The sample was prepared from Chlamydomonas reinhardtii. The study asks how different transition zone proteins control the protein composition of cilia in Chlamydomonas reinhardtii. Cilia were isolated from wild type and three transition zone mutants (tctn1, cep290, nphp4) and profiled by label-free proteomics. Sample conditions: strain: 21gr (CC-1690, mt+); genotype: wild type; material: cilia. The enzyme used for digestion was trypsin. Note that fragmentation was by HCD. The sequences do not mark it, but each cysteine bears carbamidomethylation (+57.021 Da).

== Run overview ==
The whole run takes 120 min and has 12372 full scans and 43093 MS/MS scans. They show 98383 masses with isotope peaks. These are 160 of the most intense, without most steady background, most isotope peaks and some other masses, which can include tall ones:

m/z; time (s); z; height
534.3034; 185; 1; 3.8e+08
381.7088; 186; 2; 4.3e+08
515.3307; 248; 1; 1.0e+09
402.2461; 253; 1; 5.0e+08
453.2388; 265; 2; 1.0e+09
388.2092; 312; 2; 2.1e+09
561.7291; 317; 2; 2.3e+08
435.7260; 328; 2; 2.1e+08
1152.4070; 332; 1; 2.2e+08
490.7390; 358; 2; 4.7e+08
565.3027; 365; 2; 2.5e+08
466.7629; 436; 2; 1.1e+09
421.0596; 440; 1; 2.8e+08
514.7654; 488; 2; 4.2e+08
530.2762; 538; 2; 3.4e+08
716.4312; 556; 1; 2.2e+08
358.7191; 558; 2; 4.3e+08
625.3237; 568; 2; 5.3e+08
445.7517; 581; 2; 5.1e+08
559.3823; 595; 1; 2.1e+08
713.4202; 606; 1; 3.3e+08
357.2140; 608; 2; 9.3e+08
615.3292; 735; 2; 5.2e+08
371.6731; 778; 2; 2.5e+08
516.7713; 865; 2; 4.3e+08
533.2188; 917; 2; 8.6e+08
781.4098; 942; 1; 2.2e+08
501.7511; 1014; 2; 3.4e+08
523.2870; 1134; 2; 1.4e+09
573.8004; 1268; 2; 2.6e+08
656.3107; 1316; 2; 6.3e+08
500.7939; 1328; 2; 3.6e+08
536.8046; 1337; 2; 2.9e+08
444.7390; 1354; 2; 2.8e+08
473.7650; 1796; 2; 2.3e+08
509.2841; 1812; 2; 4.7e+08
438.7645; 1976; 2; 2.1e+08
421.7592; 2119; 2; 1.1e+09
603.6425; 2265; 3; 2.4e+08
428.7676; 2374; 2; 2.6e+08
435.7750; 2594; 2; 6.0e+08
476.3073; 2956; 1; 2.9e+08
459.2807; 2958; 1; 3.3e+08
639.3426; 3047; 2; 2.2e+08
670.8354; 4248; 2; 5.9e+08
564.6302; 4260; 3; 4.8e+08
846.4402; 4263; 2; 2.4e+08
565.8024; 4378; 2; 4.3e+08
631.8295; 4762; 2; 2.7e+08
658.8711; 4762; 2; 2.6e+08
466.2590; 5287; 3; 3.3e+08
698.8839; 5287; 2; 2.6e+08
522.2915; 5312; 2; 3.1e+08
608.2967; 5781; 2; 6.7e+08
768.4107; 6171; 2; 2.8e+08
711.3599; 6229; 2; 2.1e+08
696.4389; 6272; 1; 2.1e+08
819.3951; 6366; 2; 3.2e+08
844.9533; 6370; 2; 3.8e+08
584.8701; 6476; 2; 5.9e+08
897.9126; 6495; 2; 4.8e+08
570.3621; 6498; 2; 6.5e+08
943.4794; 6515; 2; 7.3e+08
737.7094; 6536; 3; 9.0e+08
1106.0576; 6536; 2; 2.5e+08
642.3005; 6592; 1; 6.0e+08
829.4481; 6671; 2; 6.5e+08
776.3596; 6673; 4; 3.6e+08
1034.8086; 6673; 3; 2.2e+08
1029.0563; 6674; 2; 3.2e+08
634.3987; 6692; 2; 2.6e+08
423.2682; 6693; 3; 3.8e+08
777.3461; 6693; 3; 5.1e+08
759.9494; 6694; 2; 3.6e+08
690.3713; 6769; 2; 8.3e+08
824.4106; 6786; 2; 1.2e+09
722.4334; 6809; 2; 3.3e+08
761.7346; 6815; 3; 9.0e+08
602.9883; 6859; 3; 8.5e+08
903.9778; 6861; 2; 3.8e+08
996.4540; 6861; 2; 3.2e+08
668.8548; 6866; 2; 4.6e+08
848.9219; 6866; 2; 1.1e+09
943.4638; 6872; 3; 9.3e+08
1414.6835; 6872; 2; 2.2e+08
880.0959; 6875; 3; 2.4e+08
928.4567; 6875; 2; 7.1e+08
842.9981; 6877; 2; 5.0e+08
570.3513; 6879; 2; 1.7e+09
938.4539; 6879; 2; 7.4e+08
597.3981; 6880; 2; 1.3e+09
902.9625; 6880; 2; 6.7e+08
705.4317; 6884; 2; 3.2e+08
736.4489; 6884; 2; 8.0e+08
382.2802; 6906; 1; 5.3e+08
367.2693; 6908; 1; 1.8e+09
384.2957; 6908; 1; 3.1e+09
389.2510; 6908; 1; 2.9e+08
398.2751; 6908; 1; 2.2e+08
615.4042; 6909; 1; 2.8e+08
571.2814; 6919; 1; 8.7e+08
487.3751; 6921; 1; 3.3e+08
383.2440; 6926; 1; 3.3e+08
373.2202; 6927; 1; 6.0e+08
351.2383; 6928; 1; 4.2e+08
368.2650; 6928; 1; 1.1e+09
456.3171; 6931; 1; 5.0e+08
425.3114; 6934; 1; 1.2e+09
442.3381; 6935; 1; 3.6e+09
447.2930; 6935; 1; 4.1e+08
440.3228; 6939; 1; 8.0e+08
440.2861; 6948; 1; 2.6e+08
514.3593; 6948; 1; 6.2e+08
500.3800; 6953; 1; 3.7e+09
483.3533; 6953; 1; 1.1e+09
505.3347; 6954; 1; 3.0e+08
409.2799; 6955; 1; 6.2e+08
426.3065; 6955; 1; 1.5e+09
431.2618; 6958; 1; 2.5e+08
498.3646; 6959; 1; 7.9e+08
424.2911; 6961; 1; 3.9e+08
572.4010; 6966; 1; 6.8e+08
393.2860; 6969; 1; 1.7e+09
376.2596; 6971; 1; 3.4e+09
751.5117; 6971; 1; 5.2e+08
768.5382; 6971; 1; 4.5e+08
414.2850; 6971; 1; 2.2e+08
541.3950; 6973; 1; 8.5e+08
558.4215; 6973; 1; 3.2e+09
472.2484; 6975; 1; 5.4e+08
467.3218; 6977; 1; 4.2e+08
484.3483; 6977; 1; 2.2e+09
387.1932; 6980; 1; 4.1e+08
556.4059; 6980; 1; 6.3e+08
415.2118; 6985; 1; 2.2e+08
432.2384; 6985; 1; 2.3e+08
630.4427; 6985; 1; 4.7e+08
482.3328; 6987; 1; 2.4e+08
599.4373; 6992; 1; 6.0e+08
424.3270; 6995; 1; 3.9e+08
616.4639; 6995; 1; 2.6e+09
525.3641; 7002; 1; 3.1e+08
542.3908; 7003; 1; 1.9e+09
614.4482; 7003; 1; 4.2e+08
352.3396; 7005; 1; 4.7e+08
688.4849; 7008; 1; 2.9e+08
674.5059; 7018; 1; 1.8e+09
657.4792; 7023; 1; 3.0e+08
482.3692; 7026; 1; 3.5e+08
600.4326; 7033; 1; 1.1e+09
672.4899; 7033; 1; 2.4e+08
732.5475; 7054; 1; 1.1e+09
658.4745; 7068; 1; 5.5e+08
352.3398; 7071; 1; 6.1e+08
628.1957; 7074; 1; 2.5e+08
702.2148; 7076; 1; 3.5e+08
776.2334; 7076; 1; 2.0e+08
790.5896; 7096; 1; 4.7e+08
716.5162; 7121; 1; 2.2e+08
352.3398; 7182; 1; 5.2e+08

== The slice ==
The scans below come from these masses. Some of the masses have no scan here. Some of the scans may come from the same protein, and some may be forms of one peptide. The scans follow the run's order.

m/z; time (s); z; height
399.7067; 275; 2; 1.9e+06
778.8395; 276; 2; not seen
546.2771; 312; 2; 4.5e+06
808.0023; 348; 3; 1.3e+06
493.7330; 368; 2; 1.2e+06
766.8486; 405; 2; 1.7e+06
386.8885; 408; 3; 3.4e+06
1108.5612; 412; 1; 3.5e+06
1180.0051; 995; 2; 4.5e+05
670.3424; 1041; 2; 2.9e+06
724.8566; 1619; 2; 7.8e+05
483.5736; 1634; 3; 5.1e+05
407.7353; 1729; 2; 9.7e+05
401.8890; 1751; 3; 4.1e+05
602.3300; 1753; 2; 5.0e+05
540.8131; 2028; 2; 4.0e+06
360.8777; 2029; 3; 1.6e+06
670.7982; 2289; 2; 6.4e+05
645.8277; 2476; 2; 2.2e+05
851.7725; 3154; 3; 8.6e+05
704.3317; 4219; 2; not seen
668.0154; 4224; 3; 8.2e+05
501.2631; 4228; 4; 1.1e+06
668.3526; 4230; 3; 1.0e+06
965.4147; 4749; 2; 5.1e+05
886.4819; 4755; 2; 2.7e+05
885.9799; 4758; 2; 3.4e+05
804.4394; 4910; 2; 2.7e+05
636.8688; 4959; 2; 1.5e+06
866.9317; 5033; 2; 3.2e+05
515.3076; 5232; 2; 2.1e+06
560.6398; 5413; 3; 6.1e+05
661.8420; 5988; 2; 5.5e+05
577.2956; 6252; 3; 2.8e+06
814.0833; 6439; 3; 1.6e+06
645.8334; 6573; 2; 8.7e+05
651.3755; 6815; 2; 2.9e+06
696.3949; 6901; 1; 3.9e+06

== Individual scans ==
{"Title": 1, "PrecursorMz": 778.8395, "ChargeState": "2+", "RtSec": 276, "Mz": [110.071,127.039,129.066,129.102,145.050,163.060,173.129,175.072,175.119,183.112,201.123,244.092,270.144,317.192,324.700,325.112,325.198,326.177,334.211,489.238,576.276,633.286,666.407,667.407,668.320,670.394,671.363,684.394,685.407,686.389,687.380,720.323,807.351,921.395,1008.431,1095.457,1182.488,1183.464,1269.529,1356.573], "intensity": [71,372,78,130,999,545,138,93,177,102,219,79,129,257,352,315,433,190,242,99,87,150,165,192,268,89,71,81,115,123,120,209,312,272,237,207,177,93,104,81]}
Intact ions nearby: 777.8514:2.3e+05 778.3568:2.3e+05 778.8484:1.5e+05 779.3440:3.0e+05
Rank 1: LSSSSSSNSSGSGDAAR (probable, 90%)
What each peak is:
807.351: y9
921.395: y10
317.192: y3
1008.431: y11
201.123: b2
720.323: y8
1095.457: y12
175.119: y1
1182.488: y13
633.286: y7
173.129: a2
270.144: b3-H2O
1269.529: y14
183.112: b2-H2O
489.238: y5
576.276: y6
1356.573: y15
244.092: int. GDA

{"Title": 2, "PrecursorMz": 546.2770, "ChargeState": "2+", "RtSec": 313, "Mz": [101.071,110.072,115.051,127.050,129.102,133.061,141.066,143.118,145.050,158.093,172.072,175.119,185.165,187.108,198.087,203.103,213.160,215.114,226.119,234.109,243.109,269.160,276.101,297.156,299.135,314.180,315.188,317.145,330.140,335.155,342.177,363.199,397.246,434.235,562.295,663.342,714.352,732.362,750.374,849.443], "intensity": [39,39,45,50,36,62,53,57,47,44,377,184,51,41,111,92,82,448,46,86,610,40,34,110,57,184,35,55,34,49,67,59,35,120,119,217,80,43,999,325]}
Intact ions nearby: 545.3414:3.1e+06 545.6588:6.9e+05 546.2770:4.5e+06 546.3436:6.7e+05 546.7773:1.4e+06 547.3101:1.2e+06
Rank 1: GGGAVSTQASTR (confident, 99%)
What each peak is:
750.374: y7
243.109: b4
215.114: a4
172.072: b3
849.443: y8
663.342: y6
175.119: y1
314.180: a5
434.235: y4
562.295: y5
342.177: b5
363.199: y3
299.135: int. STQ-H2O
317.145: int. STQ
115.051: b2
158.093: y1-NH3
732.362: y7-H2O
187.108: int. VS
101.071: immonium Q

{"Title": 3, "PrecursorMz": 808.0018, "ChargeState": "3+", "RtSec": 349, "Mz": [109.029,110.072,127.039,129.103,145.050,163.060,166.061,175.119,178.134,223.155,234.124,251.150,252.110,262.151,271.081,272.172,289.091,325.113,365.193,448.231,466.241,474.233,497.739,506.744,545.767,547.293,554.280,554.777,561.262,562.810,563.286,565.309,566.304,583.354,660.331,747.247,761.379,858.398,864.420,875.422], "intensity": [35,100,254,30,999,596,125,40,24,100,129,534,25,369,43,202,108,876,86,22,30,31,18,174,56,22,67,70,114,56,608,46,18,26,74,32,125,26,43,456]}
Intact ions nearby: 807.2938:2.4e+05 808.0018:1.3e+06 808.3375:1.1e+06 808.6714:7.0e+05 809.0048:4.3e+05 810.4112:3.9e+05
Rank 1: none found

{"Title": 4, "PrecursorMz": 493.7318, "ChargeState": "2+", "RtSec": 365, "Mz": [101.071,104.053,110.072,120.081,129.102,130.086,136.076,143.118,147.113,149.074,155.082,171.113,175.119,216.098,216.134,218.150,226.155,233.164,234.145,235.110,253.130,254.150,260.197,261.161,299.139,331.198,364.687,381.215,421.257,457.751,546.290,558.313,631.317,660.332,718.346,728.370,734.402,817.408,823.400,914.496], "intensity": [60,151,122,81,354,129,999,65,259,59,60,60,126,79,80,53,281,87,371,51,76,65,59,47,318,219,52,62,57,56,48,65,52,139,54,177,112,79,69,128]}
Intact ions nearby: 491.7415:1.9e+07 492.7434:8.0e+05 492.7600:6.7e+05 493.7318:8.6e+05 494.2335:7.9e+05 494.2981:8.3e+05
Rank 1: YYNTNPSK (confident, 99%)
What each peak is:
136.076: immonium Y
234.145: y2
129.102: y1-H2O
299.139: a2
147.113: y1
331.198: y3
660.332: y6
130.086: y1-NH3
216.134: y2-H2O
216.098: int. NT
823.400: y7
546.290: y5

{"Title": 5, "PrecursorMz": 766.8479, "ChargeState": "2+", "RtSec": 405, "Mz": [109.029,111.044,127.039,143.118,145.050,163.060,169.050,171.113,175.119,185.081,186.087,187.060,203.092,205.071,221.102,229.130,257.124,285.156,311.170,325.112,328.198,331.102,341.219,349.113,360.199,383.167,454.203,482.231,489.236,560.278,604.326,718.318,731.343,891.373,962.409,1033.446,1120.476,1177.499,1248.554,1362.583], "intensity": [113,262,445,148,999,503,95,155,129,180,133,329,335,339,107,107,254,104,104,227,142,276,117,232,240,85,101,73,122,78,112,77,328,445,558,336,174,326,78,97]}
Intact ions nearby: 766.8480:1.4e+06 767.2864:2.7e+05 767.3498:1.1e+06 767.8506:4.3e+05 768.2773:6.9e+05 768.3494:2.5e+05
Rank 1: VAGGAGSAACGNAEGGAR (confident, 99%)
What each peak is:
962.409: y10
891.373: y9
1033.446: y11
731.343: y8
1177.499: y13
257.124: int. AGGA
360.199: y4
1120.476: y12
171.113: b2
143.118: a2
186.087: int. AGG
175.119: y1
489.236: y5
229.130: y2-NH3
285.156: b4
1362.583: y16
560.278: y6
482.231: b7-H2O

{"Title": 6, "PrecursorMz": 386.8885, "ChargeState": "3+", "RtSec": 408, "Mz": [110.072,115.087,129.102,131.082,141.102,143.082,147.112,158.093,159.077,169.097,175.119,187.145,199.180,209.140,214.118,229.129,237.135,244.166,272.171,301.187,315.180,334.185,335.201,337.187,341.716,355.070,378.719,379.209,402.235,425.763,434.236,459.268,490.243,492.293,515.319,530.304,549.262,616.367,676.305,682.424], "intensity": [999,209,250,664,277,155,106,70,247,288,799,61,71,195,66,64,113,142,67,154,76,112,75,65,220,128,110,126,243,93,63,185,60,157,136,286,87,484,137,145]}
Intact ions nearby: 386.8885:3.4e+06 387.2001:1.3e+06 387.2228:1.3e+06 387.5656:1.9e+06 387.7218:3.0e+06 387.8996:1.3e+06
Rank 1: HVAALHAAAAAR (confident, 99%)
What each peak is:
110.072: immonium H
175.119: y1
530.304: y6
209.140: a2
459.268: y5
492.293: b5
379.209: b4
237.135: b2
334.185: y7^2
315.180: b6^2
158.093: y1-NH3
214.118: int. AAA
229.129: y2-NH3

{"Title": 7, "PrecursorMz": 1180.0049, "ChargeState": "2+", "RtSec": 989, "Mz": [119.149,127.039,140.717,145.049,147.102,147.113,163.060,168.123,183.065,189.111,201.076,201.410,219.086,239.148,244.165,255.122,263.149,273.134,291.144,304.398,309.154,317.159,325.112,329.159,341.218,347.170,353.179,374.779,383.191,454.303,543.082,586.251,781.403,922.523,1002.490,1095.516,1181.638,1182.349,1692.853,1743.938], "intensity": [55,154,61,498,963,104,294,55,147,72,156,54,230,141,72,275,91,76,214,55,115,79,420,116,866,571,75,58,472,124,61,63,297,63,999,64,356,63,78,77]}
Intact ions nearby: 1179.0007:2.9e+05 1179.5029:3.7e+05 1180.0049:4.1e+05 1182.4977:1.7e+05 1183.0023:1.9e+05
Rank 1: no confident match

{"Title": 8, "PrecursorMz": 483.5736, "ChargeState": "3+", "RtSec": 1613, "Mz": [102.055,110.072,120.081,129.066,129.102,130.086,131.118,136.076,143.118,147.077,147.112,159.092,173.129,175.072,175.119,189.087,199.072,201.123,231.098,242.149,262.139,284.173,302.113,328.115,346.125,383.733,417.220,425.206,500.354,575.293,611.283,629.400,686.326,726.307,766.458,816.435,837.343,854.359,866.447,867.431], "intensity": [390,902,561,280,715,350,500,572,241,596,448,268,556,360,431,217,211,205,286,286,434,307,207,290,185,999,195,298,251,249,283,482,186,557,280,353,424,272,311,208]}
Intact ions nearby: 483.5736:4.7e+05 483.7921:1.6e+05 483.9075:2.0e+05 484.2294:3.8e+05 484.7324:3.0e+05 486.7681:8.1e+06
Rank 1: SSDTEILQYQHK (probable, 90%)
What each peak is:
110.072: immonium H
129.102: y1-H2O
147.077: a2
136.076: immonium Y
147.112: y1
102.055: immonium E
175.072: b2
816.435: y6
130.086: y1-NH3
284.173: y2
328.115: int. DTE-H2O
575.293: y4
686.326: y5-NH3
346.125: int. DTE

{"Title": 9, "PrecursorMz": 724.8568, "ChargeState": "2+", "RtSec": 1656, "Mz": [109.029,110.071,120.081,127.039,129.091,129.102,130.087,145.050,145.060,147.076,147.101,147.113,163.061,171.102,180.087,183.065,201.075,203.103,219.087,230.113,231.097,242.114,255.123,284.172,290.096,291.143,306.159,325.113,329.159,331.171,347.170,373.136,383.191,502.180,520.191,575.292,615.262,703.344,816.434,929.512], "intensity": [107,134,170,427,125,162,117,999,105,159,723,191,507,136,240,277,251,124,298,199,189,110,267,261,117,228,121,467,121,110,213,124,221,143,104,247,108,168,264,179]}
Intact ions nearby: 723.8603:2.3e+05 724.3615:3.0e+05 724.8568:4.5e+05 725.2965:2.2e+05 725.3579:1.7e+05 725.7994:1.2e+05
Same neutral mass as scan 8, at another charge. The peaks in common include scan 8's y1, y2, y4 and y6.
Rank 1: SSDTEILQYQHK (confident, 99%)
What each peak is:
816.434: y6
284.172: y2
575.292: y4
147.113: y1
929.512: y7
703.344: y5
129.102: y1-H2O
147.076: a2
502.180: b5-H2O
110.071: immonium H
373.136: b4-H2O
290.096: b3
130.087: y1-NH3
615.262: b6-H2O
520.191: b5

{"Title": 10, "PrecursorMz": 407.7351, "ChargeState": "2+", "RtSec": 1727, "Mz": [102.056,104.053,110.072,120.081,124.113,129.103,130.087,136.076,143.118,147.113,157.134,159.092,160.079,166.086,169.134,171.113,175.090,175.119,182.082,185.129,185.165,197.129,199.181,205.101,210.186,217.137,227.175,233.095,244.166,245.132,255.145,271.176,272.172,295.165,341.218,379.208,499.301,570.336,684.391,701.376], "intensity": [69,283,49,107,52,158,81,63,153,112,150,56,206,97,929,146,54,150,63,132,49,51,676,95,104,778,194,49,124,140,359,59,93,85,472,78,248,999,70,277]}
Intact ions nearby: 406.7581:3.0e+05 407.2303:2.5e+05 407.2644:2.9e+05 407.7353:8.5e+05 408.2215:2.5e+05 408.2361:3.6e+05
Rank 1: IMAGGLPR (confident, 99%)
What each peak is:
570.336: y6
217.137: a2
255.145: y2-NH3
104.053: immonium M
701.376: y7
499.301: y5
143.118: int. GL-CO
175.119: y1
171.113: int. GL
245.132: b2
272.172: y2

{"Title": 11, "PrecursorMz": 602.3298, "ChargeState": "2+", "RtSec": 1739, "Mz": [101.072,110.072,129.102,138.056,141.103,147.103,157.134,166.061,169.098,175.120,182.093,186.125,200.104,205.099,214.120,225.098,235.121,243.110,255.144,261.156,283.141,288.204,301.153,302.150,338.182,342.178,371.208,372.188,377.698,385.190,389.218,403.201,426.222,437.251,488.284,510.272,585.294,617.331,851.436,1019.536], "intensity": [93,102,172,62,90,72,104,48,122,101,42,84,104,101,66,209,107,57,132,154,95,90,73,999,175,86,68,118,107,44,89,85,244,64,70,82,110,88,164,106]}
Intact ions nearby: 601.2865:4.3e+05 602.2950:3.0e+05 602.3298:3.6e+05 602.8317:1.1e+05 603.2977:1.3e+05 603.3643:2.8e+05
Rank 1: ALPAPHEAELR (confident, 99%)
What each peak is:
426.222: y7^2
851.436: y7
377.698: y6^2
1019.536: y9
157.134: a2
110.072: immonium H
175.120: y1
288.204: y2
617.331: y5
510.272: y9^2
488.284: y4

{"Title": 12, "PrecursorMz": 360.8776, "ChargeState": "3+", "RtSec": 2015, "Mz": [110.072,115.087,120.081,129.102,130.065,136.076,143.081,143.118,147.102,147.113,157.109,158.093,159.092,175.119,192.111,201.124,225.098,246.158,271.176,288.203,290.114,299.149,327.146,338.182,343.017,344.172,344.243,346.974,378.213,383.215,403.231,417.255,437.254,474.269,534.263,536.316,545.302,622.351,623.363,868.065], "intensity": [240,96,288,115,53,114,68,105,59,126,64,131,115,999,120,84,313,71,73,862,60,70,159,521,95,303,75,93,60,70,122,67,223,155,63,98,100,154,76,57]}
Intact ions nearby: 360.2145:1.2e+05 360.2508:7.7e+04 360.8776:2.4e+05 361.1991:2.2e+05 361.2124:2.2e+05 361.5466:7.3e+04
Rank 1: SHLVVAADLR (confident, 99%)
What each peak is:
175.119: y1
288.203: y2
338.182: b3
225.098: b2
110.072: immonium H
437.254: b4
474.269: y4
158.093: y1-NH3
403.231: y3
545.302: y5
536.316: b5
115.087: int. AA-CO
271.176: y2-NH3
143.081: int. AA
157.109: y1-H2O

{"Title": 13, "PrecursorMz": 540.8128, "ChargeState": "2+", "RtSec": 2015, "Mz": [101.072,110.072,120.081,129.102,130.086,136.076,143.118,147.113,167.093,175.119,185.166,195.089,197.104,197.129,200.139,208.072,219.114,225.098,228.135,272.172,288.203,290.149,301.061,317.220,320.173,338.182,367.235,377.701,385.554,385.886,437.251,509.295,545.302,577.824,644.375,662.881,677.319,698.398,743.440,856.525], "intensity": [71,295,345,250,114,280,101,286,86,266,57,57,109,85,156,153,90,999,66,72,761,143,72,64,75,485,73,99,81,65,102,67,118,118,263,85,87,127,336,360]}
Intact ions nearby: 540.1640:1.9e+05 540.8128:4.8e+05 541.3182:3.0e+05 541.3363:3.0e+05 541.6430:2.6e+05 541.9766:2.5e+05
The same neutral mass as scan 12, at another charge and at about the same time. The peaks in common include scan 12's b2, b3, b4, y1, y2 and y5.
Rank 1: SHLVVAADLR (confident, 99%)
What each peak is:
225.098: b2
288.203: y2
338.182: b3
856.525: y8
743.440: y7
110.072: immonium H
175.119: y1
644.375: y6
545.302: y5
197.104: a2
437.251: b4
320.173: b3-H2O

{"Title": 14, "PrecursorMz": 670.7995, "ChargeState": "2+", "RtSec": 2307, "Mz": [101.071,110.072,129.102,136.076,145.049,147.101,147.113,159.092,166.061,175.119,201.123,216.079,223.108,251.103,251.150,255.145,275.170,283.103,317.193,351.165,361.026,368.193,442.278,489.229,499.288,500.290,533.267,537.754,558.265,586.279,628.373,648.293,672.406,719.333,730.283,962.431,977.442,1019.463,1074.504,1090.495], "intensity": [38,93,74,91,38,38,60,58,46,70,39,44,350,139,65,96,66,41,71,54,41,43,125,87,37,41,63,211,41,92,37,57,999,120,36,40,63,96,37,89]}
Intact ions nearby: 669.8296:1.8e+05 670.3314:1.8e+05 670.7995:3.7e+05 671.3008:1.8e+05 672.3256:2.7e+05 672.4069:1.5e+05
Rank 1: SYAGGWADTDAAR (confident, 99%)
What each peak is:
223.108: a2
251.103: b2
719.333: y7
1019.463: y10
136.076: immonium Y
1090.495: y11
317.193: y3
175.119: y1
533.267: y5
159.092: immonium W
648.293: y6
351.165: y7-H2O^2
962.431: y9

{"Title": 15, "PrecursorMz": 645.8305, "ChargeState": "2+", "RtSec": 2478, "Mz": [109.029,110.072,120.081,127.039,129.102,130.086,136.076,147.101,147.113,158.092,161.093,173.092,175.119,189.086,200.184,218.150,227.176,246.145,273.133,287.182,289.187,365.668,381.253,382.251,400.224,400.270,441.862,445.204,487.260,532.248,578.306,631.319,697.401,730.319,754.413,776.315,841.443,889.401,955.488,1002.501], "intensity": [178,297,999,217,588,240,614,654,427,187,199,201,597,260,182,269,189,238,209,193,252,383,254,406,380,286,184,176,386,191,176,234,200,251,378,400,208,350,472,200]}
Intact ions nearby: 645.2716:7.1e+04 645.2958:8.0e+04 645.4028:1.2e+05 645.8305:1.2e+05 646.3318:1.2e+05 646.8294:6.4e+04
Rank 1: TSFGGSGPLSPQR (probable, 90%)
What each peak is:
120.081: immonium F
175.119: y1
955.488: y10
487.260: y4
400.224: y3
754.413: y7
189.086: b2
841.443: y8
697.401: y6
161.093: a2
158.092: y1-NH3

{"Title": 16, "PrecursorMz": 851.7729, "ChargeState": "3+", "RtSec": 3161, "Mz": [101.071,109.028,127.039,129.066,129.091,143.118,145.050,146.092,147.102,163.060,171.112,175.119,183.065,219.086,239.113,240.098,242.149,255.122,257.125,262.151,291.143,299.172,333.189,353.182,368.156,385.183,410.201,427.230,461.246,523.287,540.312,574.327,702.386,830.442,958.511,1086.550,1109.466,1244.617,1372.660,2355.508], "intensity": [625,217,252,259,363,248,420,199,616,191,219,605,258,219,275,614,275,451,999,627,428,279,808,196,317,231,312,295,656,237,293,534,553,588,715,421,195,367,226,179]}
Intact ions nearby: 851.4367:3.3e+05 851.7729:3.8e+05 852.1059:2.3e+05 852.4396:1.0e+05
Rank 1: GLQQLQQQQQQSAQQQQLQASR picked at isotope +1 (confident, 98%)
What each peak is:
257.125: int. QQ
333.189: y3
958.511: y8
461.246: y4
262.151: y2
101.071: immonium Q
175.119: y1
830.442: y7
702.386: y6
574.327: y5
1086.550: y9
1244.617: y11
410.201: b4-NH3
427.230: b4
540.312: b5
299.172: b3
242.149: int. LQ
143.118: a2
523.287: b5-NH3
385.183: int. QQQ
171.112: b2

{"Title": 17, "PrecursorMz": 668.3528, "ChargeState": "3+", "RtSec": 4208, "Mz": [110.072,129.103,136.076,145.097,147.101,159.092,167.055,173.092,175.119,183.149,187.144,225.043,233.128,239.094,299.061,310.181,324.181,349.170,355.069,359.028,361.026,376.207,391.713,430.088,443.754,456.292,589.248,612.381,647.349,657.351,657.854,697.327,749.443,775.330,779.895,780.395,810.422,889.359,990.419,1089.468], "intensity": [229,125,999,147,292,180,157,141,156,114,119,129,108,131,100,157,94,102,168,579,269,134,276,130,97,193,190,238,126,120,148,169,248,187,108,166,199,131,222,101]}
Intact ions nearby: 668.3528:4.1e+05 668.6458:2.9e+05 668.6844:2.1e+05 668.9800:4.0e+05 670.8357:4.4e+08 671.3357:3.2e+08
Rank 1: ATGTLNMAAGEVHHGVPLAR picked at isotope +1 (probable, 90%)
What each peak is:
749.443: y7
612.381: y6
110.072: immonium H
456.292: y4
780.395: y15^2+i
175.119: y1
657.854: y13^2+i
145.097: a2
173.092: b2
657.351: y13^2
779.895: y15^2
443.754: y8^2

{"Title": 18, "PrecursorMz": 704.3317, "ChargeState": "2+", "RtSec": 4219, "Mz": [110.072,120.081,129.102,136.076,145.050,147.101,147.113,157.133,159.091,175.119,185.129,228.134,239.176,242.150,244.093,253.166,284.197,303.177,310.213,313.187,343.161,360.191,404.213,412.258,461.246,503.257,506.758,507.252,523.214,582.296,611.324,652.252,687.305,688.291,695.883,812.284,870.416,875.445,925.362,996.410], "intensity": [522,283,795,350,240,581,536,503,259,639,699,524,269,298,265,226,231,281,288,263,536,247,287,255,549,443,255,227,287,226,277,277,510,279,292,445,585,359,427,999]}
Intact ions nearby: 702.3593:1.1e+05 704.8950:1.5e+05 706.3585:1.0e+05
Rank 1: LAAGVALCEGCMR (confident, 99%)
What each peak is:
996.410: y8
185.129: b2
175.119: y1
228.134: int. AGV
157.133: a2
812.284: y6
925.362: y7
523.214: y4
652.252: y5
313.187: b4
412.258: b5
284.197: int. VAL

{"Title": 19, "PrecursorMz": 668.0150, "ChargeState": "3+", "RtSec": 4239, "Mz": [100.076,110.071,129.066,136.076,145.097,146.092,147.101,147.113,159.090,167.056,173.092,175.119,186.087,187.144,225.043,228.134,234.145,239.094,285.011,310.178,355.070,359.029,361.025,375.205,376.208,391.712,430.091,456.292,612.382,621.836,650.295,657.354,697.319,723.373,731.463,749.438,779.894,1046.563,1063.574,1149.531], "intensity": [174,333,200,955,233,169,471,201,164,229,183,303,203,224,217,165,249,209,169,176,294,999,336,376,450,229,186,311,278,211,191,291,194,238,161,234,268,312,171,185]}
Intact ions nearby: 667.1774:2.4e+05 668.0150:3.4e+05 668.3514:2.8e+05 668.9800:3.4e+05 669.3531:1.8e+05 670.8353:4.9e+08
Rank 1: ATGTLNMAAGEVHHGVPLAR (probable, 90%)
What each peak is:
110.071: immonium H
456.292: y4
175.119: y1
657.354: y13^2
612.382: y6
779.894: y15^2
749.438: y7
145.097: a2
621.836: y12^2
173.092: b2

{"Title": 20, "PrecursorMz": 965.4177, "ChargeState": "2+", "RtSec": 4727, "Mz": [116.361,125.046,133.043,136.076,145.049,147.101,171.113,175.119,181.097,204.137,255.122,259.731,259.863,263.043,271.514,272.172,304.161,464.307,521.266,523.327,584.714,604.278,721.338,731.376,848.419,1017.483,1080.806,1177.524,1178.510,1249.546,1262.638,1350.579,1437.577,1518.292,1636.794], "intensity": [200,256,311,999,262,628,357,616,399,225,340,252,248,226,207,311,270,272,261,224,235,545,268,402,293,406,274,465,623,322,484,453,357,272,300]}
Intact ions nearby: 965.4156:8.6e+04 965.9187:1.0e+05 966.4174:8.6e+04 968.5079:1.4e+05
Rank 1: VAYCSTACQVADWNER (probable, 90%)
What each peak is:
136.076: immonium Y
175.119: y1
604.278: y4
1177.524: y9
1017.483: y8
171.113: b2
133.043: immonium C(cam)
304.161: y2

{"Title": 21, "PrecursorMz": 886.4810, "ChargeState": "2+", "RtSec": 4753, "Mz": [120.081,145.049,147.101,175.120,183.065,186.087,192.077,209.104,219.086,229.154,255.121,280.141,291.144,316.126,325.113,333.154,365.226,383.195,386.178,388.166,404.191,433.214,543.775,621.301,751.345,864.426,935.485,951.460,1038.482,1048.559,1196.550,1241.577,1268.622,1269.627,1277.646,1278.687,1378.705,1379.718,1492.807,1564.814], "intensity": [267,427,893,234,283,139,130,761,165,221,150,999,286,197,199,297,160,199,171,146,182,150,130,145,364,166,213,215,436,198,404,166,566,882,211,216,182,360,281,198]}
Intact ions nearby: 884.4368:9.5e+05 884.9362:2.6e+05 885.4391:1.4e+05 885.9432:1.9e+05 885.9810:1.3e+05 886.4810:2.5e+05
Rank 1: AHALTGTAITAAYAPVSR picked at isotope +1 (possible, 60%)
What each peak is:
280.141: b3
209.104: b2
175.120: y1
935.485: y9
1048.559: y10

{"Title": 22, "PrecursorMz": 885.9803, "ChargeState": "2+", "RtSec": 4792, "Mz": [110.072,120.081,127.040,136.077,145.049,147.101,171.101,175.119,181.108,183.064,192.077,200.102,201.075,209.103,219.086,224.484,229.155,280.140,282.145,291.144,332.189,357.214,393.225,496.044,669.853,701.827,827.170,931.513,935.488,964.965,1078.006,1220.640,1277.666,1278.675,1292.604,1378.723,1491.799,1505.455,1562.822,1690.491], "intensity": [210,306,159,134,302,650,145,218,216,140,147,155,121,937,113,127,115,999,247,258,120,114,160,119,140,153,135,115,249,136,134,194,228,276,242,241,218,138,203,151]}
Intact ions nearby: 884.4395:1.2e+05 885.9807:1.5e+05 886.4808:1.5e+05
Rank 1: AHALTGTAITAAYAPVSR (probable, 90%)
What each peak is:
280.140: b3
209.103: b2
1278.675: y13+i
935.488: y9
1378.723: y14
1277.666: y13
175.119: y1
1491.799: y15
181.108: a2
110.072: immonium H
1562.822: y16
1220.640: y12
393.225: b4
136.077: immonium Y
357.214: int. AITA

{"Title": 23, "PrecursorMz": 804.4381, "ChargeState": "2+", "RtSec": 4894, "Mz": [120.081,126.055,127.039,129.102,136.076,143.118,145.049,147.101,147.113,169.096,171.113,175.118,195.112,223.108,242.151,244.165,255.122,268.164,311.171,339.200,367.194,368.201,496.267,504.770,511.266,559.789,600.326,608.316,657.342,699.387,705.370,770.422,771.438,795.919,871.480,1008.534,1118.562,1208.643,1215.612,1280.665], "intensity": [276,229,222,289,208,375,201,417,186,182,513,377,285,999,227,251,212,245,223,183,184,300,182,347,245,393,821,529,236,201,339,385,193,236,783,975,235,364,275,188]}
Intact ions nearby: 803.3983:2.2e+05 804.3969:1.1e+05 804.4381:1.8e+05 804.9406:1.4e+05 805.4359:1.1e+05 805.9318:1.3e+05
Rank 1: AVASASLHTAVPAAWR (confident, 99%)
What each peak is:
1008.534: b11
600.326: b7
871.480: y8
171.113: b2
770.422: y7
175.118: y1
143.118: a2
1208.643: y11
504.770: b11^2
268.164: int. AVP
795.919: parent-NH3^2
242.151: b3
311.171: b4-H2O
699.387: y6
339.200: int. AVPA
169.096: int. PA
496.267: y9-NH3^2

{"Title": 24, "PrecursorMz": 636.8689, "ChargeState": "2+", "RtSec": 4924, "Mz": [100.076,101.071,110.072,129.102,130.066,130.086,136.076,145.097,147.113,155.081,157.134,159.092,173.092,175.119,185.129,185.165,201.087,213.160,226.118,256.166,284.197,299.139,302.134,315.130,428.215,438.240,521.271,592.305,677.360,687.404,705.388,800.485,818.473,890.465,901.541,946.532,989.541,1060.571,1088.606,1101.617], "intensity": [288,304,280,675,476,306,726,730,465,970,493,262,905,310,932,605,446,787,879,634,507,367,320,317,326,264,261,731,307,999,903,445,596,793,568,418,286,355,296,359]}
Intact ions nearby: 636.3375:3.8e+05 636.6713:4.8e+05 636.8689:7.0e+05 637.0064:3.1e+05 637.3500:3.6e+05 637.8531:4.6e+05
Rank 1: IAAAQLLATTSGR (confident, 99%)
What each peak is:
185.129: b2
705.388: y7
592.305: y6
256.166: b3
818.473: y8
157.134: a2
946.532: y9
175.119: y1
101.071: immonium Q
1088.606: y11
521.271: y5
Probably co-isolated: ATAETIGEQLIK [z=2] - y1 147.113, b2 173.092, y6 687.404, y7 800.485, y8 901.541, y10 1101.617

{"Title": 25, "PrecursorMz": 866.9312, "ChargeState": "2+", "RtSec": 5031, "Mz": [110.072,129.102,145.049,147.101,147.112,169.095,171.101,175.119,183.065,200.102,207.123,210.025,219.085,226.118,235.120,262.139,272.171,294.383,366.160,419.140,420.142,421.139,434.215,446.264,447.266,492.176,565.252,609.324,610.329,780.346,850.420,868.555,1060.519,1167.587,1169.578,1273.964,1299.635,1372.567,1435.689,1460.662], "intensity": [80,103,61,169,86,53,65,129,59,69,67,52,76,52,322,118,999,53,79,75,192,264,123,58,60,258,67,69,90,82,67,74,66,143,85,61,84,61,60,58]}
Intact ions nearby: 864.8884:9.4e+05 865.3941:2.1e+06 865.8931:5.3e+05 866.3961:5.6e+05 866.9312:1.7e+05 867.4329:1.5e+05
Rank 1: AQPHMPLSDLAPSDPR picked at isotope +1 (probable, 90%)
What each peak is:
272.171: y2
1167.587: y11
175.119: y1
434.215: b4
110.072: immonium H
366.160: int. PHM
200.102: b2
565.252: b5
1435.689: y13
1460.662: b14

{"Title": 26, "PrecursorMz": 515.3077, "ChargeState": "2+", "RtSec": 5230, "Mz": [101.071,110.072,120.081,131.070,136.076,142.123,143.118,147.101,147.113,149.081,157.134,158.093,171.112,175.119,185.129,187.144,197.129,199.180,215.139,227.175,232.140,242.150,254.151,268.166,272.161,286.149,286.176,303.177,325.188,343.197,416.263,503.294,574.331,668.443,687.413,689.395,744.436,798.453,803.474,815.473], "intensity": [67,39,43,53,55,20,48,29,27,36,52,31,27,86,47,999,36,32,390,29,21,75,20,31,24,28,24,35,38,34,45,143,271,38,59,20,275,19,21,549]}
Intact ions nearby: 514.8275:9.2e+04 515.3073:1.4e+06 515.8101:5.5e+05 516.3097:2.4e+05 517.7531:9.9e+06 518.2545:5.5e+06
Rank 1: TLAGLASLAGR (confident, 99%)
What each peak is:
187.144: a2
815.473: y9
215.139: b2
744.436: y8
574.331: y6
503.294: y5
175.119: y1
242.150: int. LAG
687.413: y7
157.134: int. LA-CO
143.118: int. GL-CO
185.129: int. LA
416.263: y4
325.188: b4-H2O
197.129: b2-H2O
303.177: y3
343.197: b4
268.166: b3-H2O
158.093: y1-NH3
286.149: y3-NH3
171.112: int. GL
286.176: b3
272.161: int. LAS
232.140: y2
254.151: int. LAS-H2O
798.453: y9-NH3

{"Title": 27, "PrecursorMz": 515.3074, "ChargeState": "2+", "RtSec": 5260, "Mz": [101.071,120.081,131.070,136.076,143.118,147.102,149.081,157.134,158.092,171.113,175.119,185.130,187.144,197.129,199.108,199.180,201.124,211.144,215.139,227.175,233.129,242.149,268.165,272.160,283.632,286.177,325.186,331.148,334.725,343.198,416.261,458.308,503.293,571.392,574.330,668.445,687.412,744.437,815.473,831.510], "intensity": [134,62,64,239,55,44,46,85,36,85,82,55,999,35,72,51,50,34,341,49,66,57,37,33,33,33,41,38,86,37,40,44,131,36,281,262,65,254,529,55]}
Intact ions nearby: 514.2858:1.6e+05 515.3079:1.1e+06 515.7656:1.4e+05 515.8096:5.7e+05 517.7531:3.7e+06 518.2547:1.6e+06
Same precursor as scan 26. Recurring here: scan 26's b4, y1, y4, y5, y6, y7, y8 and y9.
Rank 1: TLAGLASLAGR (confident, 99%)
What each peak is:
187.144: a2
815.473: y9
215.139: b2
574.330: y6
744.437: y8
503.293: y5
171.113: int. GL
157.134: int. LA-CO
175.119: y1
687.412: y7
242.149: int. LAG
143.118: int. GL-CO
185.130: int. LA
201.124: int. SL
325.186: b4-H2O
416.261: y4
343.198: b4
268.165: b3-H2O
158.092: y1-NH3
197.129: b2-H2O
272.160: int. LAS
286.177: b3

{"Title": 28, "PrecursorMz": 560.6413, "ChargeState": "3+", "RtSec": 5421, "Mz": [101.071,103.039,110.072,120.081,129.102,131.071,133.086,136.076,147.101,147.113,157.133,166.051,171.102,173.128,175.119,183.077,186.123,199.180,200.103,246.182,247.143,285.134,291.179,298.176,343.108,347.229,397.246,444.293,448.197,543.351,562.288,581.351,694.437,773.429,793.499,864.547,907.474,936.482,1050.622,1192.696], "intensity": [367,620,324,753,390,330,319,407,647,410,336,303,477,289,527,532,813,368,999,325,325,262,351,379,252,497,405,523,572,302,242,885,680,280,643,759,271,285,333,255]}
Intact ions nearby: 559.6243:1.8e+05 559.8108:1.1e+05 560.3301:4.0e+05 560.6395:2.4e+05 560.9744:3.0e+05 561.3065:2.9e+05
Rank 1: AQQCAASVAVLHGVLR (confident, 99%)
What each peak is:
200.103: b2
581.351: y5
864.547: y8
694.437: y6
793.499: y7
183.077: b2-NH3
175.119: y1
444.293: y4
101.071: immonium Q
291.179: y5^2
110.072: immonium H

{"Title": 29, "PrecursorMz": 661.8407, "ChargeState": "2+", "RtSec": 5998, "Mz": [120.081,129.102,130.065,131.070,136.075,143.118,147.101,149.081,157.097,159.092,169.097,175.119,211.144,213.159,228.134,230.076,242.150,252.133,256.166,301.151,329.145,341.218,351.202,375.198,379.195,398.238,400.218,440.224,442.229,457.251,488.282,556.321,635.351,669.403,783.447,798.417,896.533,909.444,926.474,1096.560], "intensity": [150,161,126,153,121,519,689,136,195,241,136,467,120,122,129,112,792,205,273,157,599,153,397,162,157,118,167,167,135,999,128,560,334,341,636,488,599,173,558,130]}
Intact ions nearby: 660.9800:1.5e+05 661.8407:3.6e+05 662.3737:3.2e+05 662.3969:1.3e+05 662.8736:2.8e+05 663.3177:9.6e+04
Rank 1: EPAVQYFIAER (confident, 99%)
What each peak is:
926.474: y7
798.417: y6
175.119: y1
635.351: y5
909.444: y7-NH3
375.198: y3
379.195: b4-H2O
120.081: immonium F
488.282: y4
136.075: immonium Y

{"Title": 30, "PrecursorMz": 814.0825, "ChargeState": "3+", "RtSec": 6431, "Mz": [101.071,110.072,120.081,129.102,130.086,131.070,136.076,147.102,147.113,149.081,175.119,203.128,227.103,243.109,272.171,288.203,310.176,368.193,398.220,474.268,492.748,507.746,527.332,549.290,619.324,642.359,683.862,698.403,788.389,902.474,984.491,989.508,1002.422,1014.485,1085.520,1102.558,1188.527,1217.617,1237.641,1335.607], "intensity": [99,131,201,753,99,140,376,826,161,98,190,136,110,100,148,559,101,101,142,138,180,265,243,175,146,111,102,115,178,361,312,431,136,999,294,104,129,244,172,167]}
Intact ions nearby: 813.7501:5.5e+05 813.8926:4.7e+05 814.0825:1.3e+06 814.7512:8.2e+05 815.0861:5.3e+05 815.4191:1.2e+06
Rank 1: FRPTPVN[+0.9840]GNIASVAPEAQDADLR picked at isotope +1 (likely, 75%); else FRPTPVNGN[+0.9840]IASVAPEAQDADLR picked at isotope +1 (unlikely, 15%)
What each peak is, taking the likeliest candidate:
1014.485: y9
288.203: y2
984.491: b9
1085.520: y10
507.746: y9^2
120.081: immonium F
175.119: y1
492.748: b9^2
788.389: y7
549.290: b10^2
1237.641: b12-H2O
619.324: b12-H2O^2
474.268: y4
698.403: b6
227.103: int. PE
101.071: immonium Q

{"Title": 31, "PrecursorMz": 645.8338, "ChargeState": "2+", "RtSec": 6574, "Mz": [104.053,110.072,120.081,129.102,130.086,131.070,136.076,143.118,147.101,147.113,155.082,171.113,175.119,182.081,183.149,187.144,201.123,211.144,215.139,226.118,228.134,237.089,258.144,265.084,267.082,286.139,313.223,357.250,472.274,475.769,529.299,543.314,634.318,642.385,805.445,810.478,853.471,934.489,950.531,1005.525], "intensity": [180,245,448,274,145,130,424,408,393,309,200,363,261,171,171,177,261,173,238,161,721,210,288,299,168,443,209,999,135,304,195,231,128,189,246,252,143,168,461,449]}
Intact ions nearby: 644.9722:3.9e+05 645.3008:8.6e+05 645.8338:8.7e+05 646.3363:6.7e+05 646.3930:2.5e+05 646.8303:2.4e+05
Rank 1: DGIAEYVADPLK (confident, 99%)
What each peak is:
357.250: y3
1005.525: y9
286.139: b3
136.076: immonium Y
147.113: y1
258.144: a3
129.102: y1-H2O
805.445: y7
543.314: y5
642.385: y6
934.489: y8
130.086: y1-NH3
472.274: y4

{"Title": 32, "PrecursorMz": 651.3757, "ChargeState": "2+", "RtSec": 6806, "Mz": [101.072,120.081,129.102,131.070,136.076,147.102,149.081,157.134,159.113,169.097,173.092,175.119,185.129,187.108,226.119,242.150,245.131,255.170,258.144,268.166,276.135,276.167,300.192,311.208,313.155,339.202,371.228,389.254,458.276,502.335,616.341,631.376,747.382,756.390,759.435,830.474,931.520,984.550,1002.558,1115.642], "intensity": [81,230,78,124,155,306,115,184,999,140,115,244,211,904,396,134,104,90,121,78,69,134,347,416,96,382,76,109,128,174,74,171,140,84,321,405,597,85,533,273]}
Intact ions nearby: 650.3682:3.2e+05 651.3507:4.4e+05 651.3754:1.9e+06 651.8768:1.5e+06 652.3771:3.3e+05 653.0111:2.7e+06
Rank 1: SVLATAQELLTR (confident, 99%)
What each peak is:
159.113: a2
187.108: b2
931.520: y8
1002.558: y9
830.474: y7
300.192: b3
759.435: y6
1115.642: y10
175.119: y1
185.129: int. LA
157.134: int. LA-CO
502.335: y4
631.376: y5
169.097: b2-H2O
276.167: y2
173.092: int. AT
389.254: y3
984.550: y9-H2O
101.072: immonium Q
371.228: b4

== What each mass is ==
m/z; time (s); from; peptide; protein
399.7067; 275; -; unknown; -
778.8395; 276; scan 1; LSSSSSSNSSGSGDAAR; MYND-type domain-containing protein (A0A2K3E0Z5)
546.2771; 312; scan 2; GGGAVSTQASTR; MYND-type domain-containing protein (A0A2K3E0Z5)
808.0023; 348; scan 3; unknown; -
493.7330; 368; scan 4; YYNTNPSK; Uncharacterized protein (A8IEU5)
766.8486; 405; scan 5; VAGGAGSAACGNAEGGAR; MYND-type domain-containing protein (A0A2K3E0Z5)
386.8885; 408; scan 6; HVAALHAAAAAR; MYND-type domain-containing protein (A0A2K3E0Z5)
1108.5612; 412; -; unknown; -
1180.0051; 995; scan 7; unknown; -
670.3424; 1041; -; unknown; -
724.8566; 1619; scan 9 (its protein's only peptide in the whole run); SSDTEILQYQHK; Dynein regulatory complex protein 12 (A0A2K3DW17) (rests on one peptide)
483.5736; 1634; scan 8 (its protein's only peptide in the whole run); SSDTEILQYQHK; Dynein regulatory complex protein 12 (A0A2K3DW17) (rests on one peptide)
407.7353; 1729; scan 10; IMAGGLPR; MYND-type domain-containing protein (A0A2K3E0Z5)
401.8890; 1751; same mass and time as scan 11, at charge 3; ALPAPHEAELR; MYND-type domain-containing protein (A0A2K3E0Z5)
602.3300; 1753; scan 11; ALPAPHEAELR; MYND-type domain-containing protein (A0A2K3E0Z5)
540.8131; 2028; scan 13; SHLVVAADLR; Uncharacterized protein (A8IEU5)
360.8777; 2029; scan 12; SHLVVAADLR; Uncharacterized protein (A8IEU5)
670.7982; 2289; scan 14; SYAGGWADTDAAR; MYND-type domain-containing protein (A0A2K3E0Z5)
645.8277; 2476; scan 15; TSFGGSGPLSPQR; Uncharacterized protein (A8IEU5)
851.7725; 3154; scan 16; GLQQLQQQQQQSAQQQQLQASR picked at isotope +1; MYND-type domain-containing protein (A0A2K3E0Z5)
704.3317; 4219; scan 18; LAAGVALCEGCMR; MYND-type domain-containing protein (A0A2K3E0Z5)
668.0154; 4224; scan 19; ATGTLNMAAGEVHHGVPLAR; Uncharacterized protein (A8IEU5)
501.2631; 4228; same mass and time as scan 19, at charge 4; ATGTLNMAAGEVHHGVPLAR; Uncharacterized protein (A8IEU5)
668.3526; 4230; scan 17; ATGTLNMAAGEVHHGVPLAR picked at isotope +1; Uncharacterized protein (A8IEU5)
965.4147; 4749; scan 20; VAYCSTACQVADWNER; MYND-type domain-containing protein (A0A2K3E0Z5)
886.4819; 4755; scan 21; AHALTGTAITAAYAPVSR picked at isotope +1 (uncertain); MYND-type domain-containing protein (A0A2K3E0Z5), if the peptide is right
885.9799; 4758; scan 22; AHALTGTAITAAYAPVSR; MYND-type domain-containing protein (A0A2K3E0Z5)
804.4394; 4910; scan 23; AVASASLHTAVPAAWR; MYND-type domain-containing protein (A0A2K3E0Z5)
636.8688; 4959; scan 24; IAAAQLLATTSGR; Uncharacterized protein (A8IEU5)
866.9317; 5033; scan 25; AQPHMPLSDLAPSDPR picked at isotope +1; Uncharacterized protein (A8IEU5)
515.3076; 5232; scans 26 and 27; TLAGLASLAGR; MYND-type domain-containing protein (A0A2K3E0Z5)
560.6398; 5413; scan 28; AQQCAASVAVLHGVLR; MYND-type domain-containing protein (A0A2K3E0Z5)
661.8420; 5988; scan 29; EPAVQYFIAER; MYND-type domain-containing protein (A0A2K3E0Z5)
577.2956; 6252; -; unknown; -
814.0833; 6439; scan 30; FRPTPVN[+0.9840]GNIASVAPEAQDADLR picked at isotope +1 (uncertain); Uncharacterized protein (A8IEU5)
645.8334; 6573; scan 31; DGIAEYVADPLK; Uncharacterized protein (A8IEU5)
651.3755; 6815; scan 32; SVLATAQELLTR; MYND-type domain-containing protein (A0A2K3E0Z5)
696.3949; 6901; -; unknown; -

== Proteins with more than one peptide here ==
- Scans 1, 2, 5, 6, 10, 11, 14, 16, 18, 20, 22, 23, 26, 27, 28, 29 and 32: 16 peptides of MYND-type domain-containing protein (CHLRE_02g087000v5, A0A2K3E0Z5). These scans cover residues 141-153, 170-185, 583-604, 751-761, 1001-1017, 1156-1167, 1255-1266, 1282-1294, 1333-1343, 1383-1400, 1703-1718, 1829-1839, 1860-1877, 1996-2007, 2088-2095 and 2141-2156 of its 2242 residues. Scan 21 may belong here too.
- Scans 4, 12, 13, 15, 17, 19, 24, 25, 30 and 31: 8 peptides of Uncharacterized protein (CHLRE_03g169750v5, A8IEU5). These scans cover residues 4-11, 38-60, 86-97, 104-119, 145-164, 349-361, 454-466 and 588-597 of its 606 residues.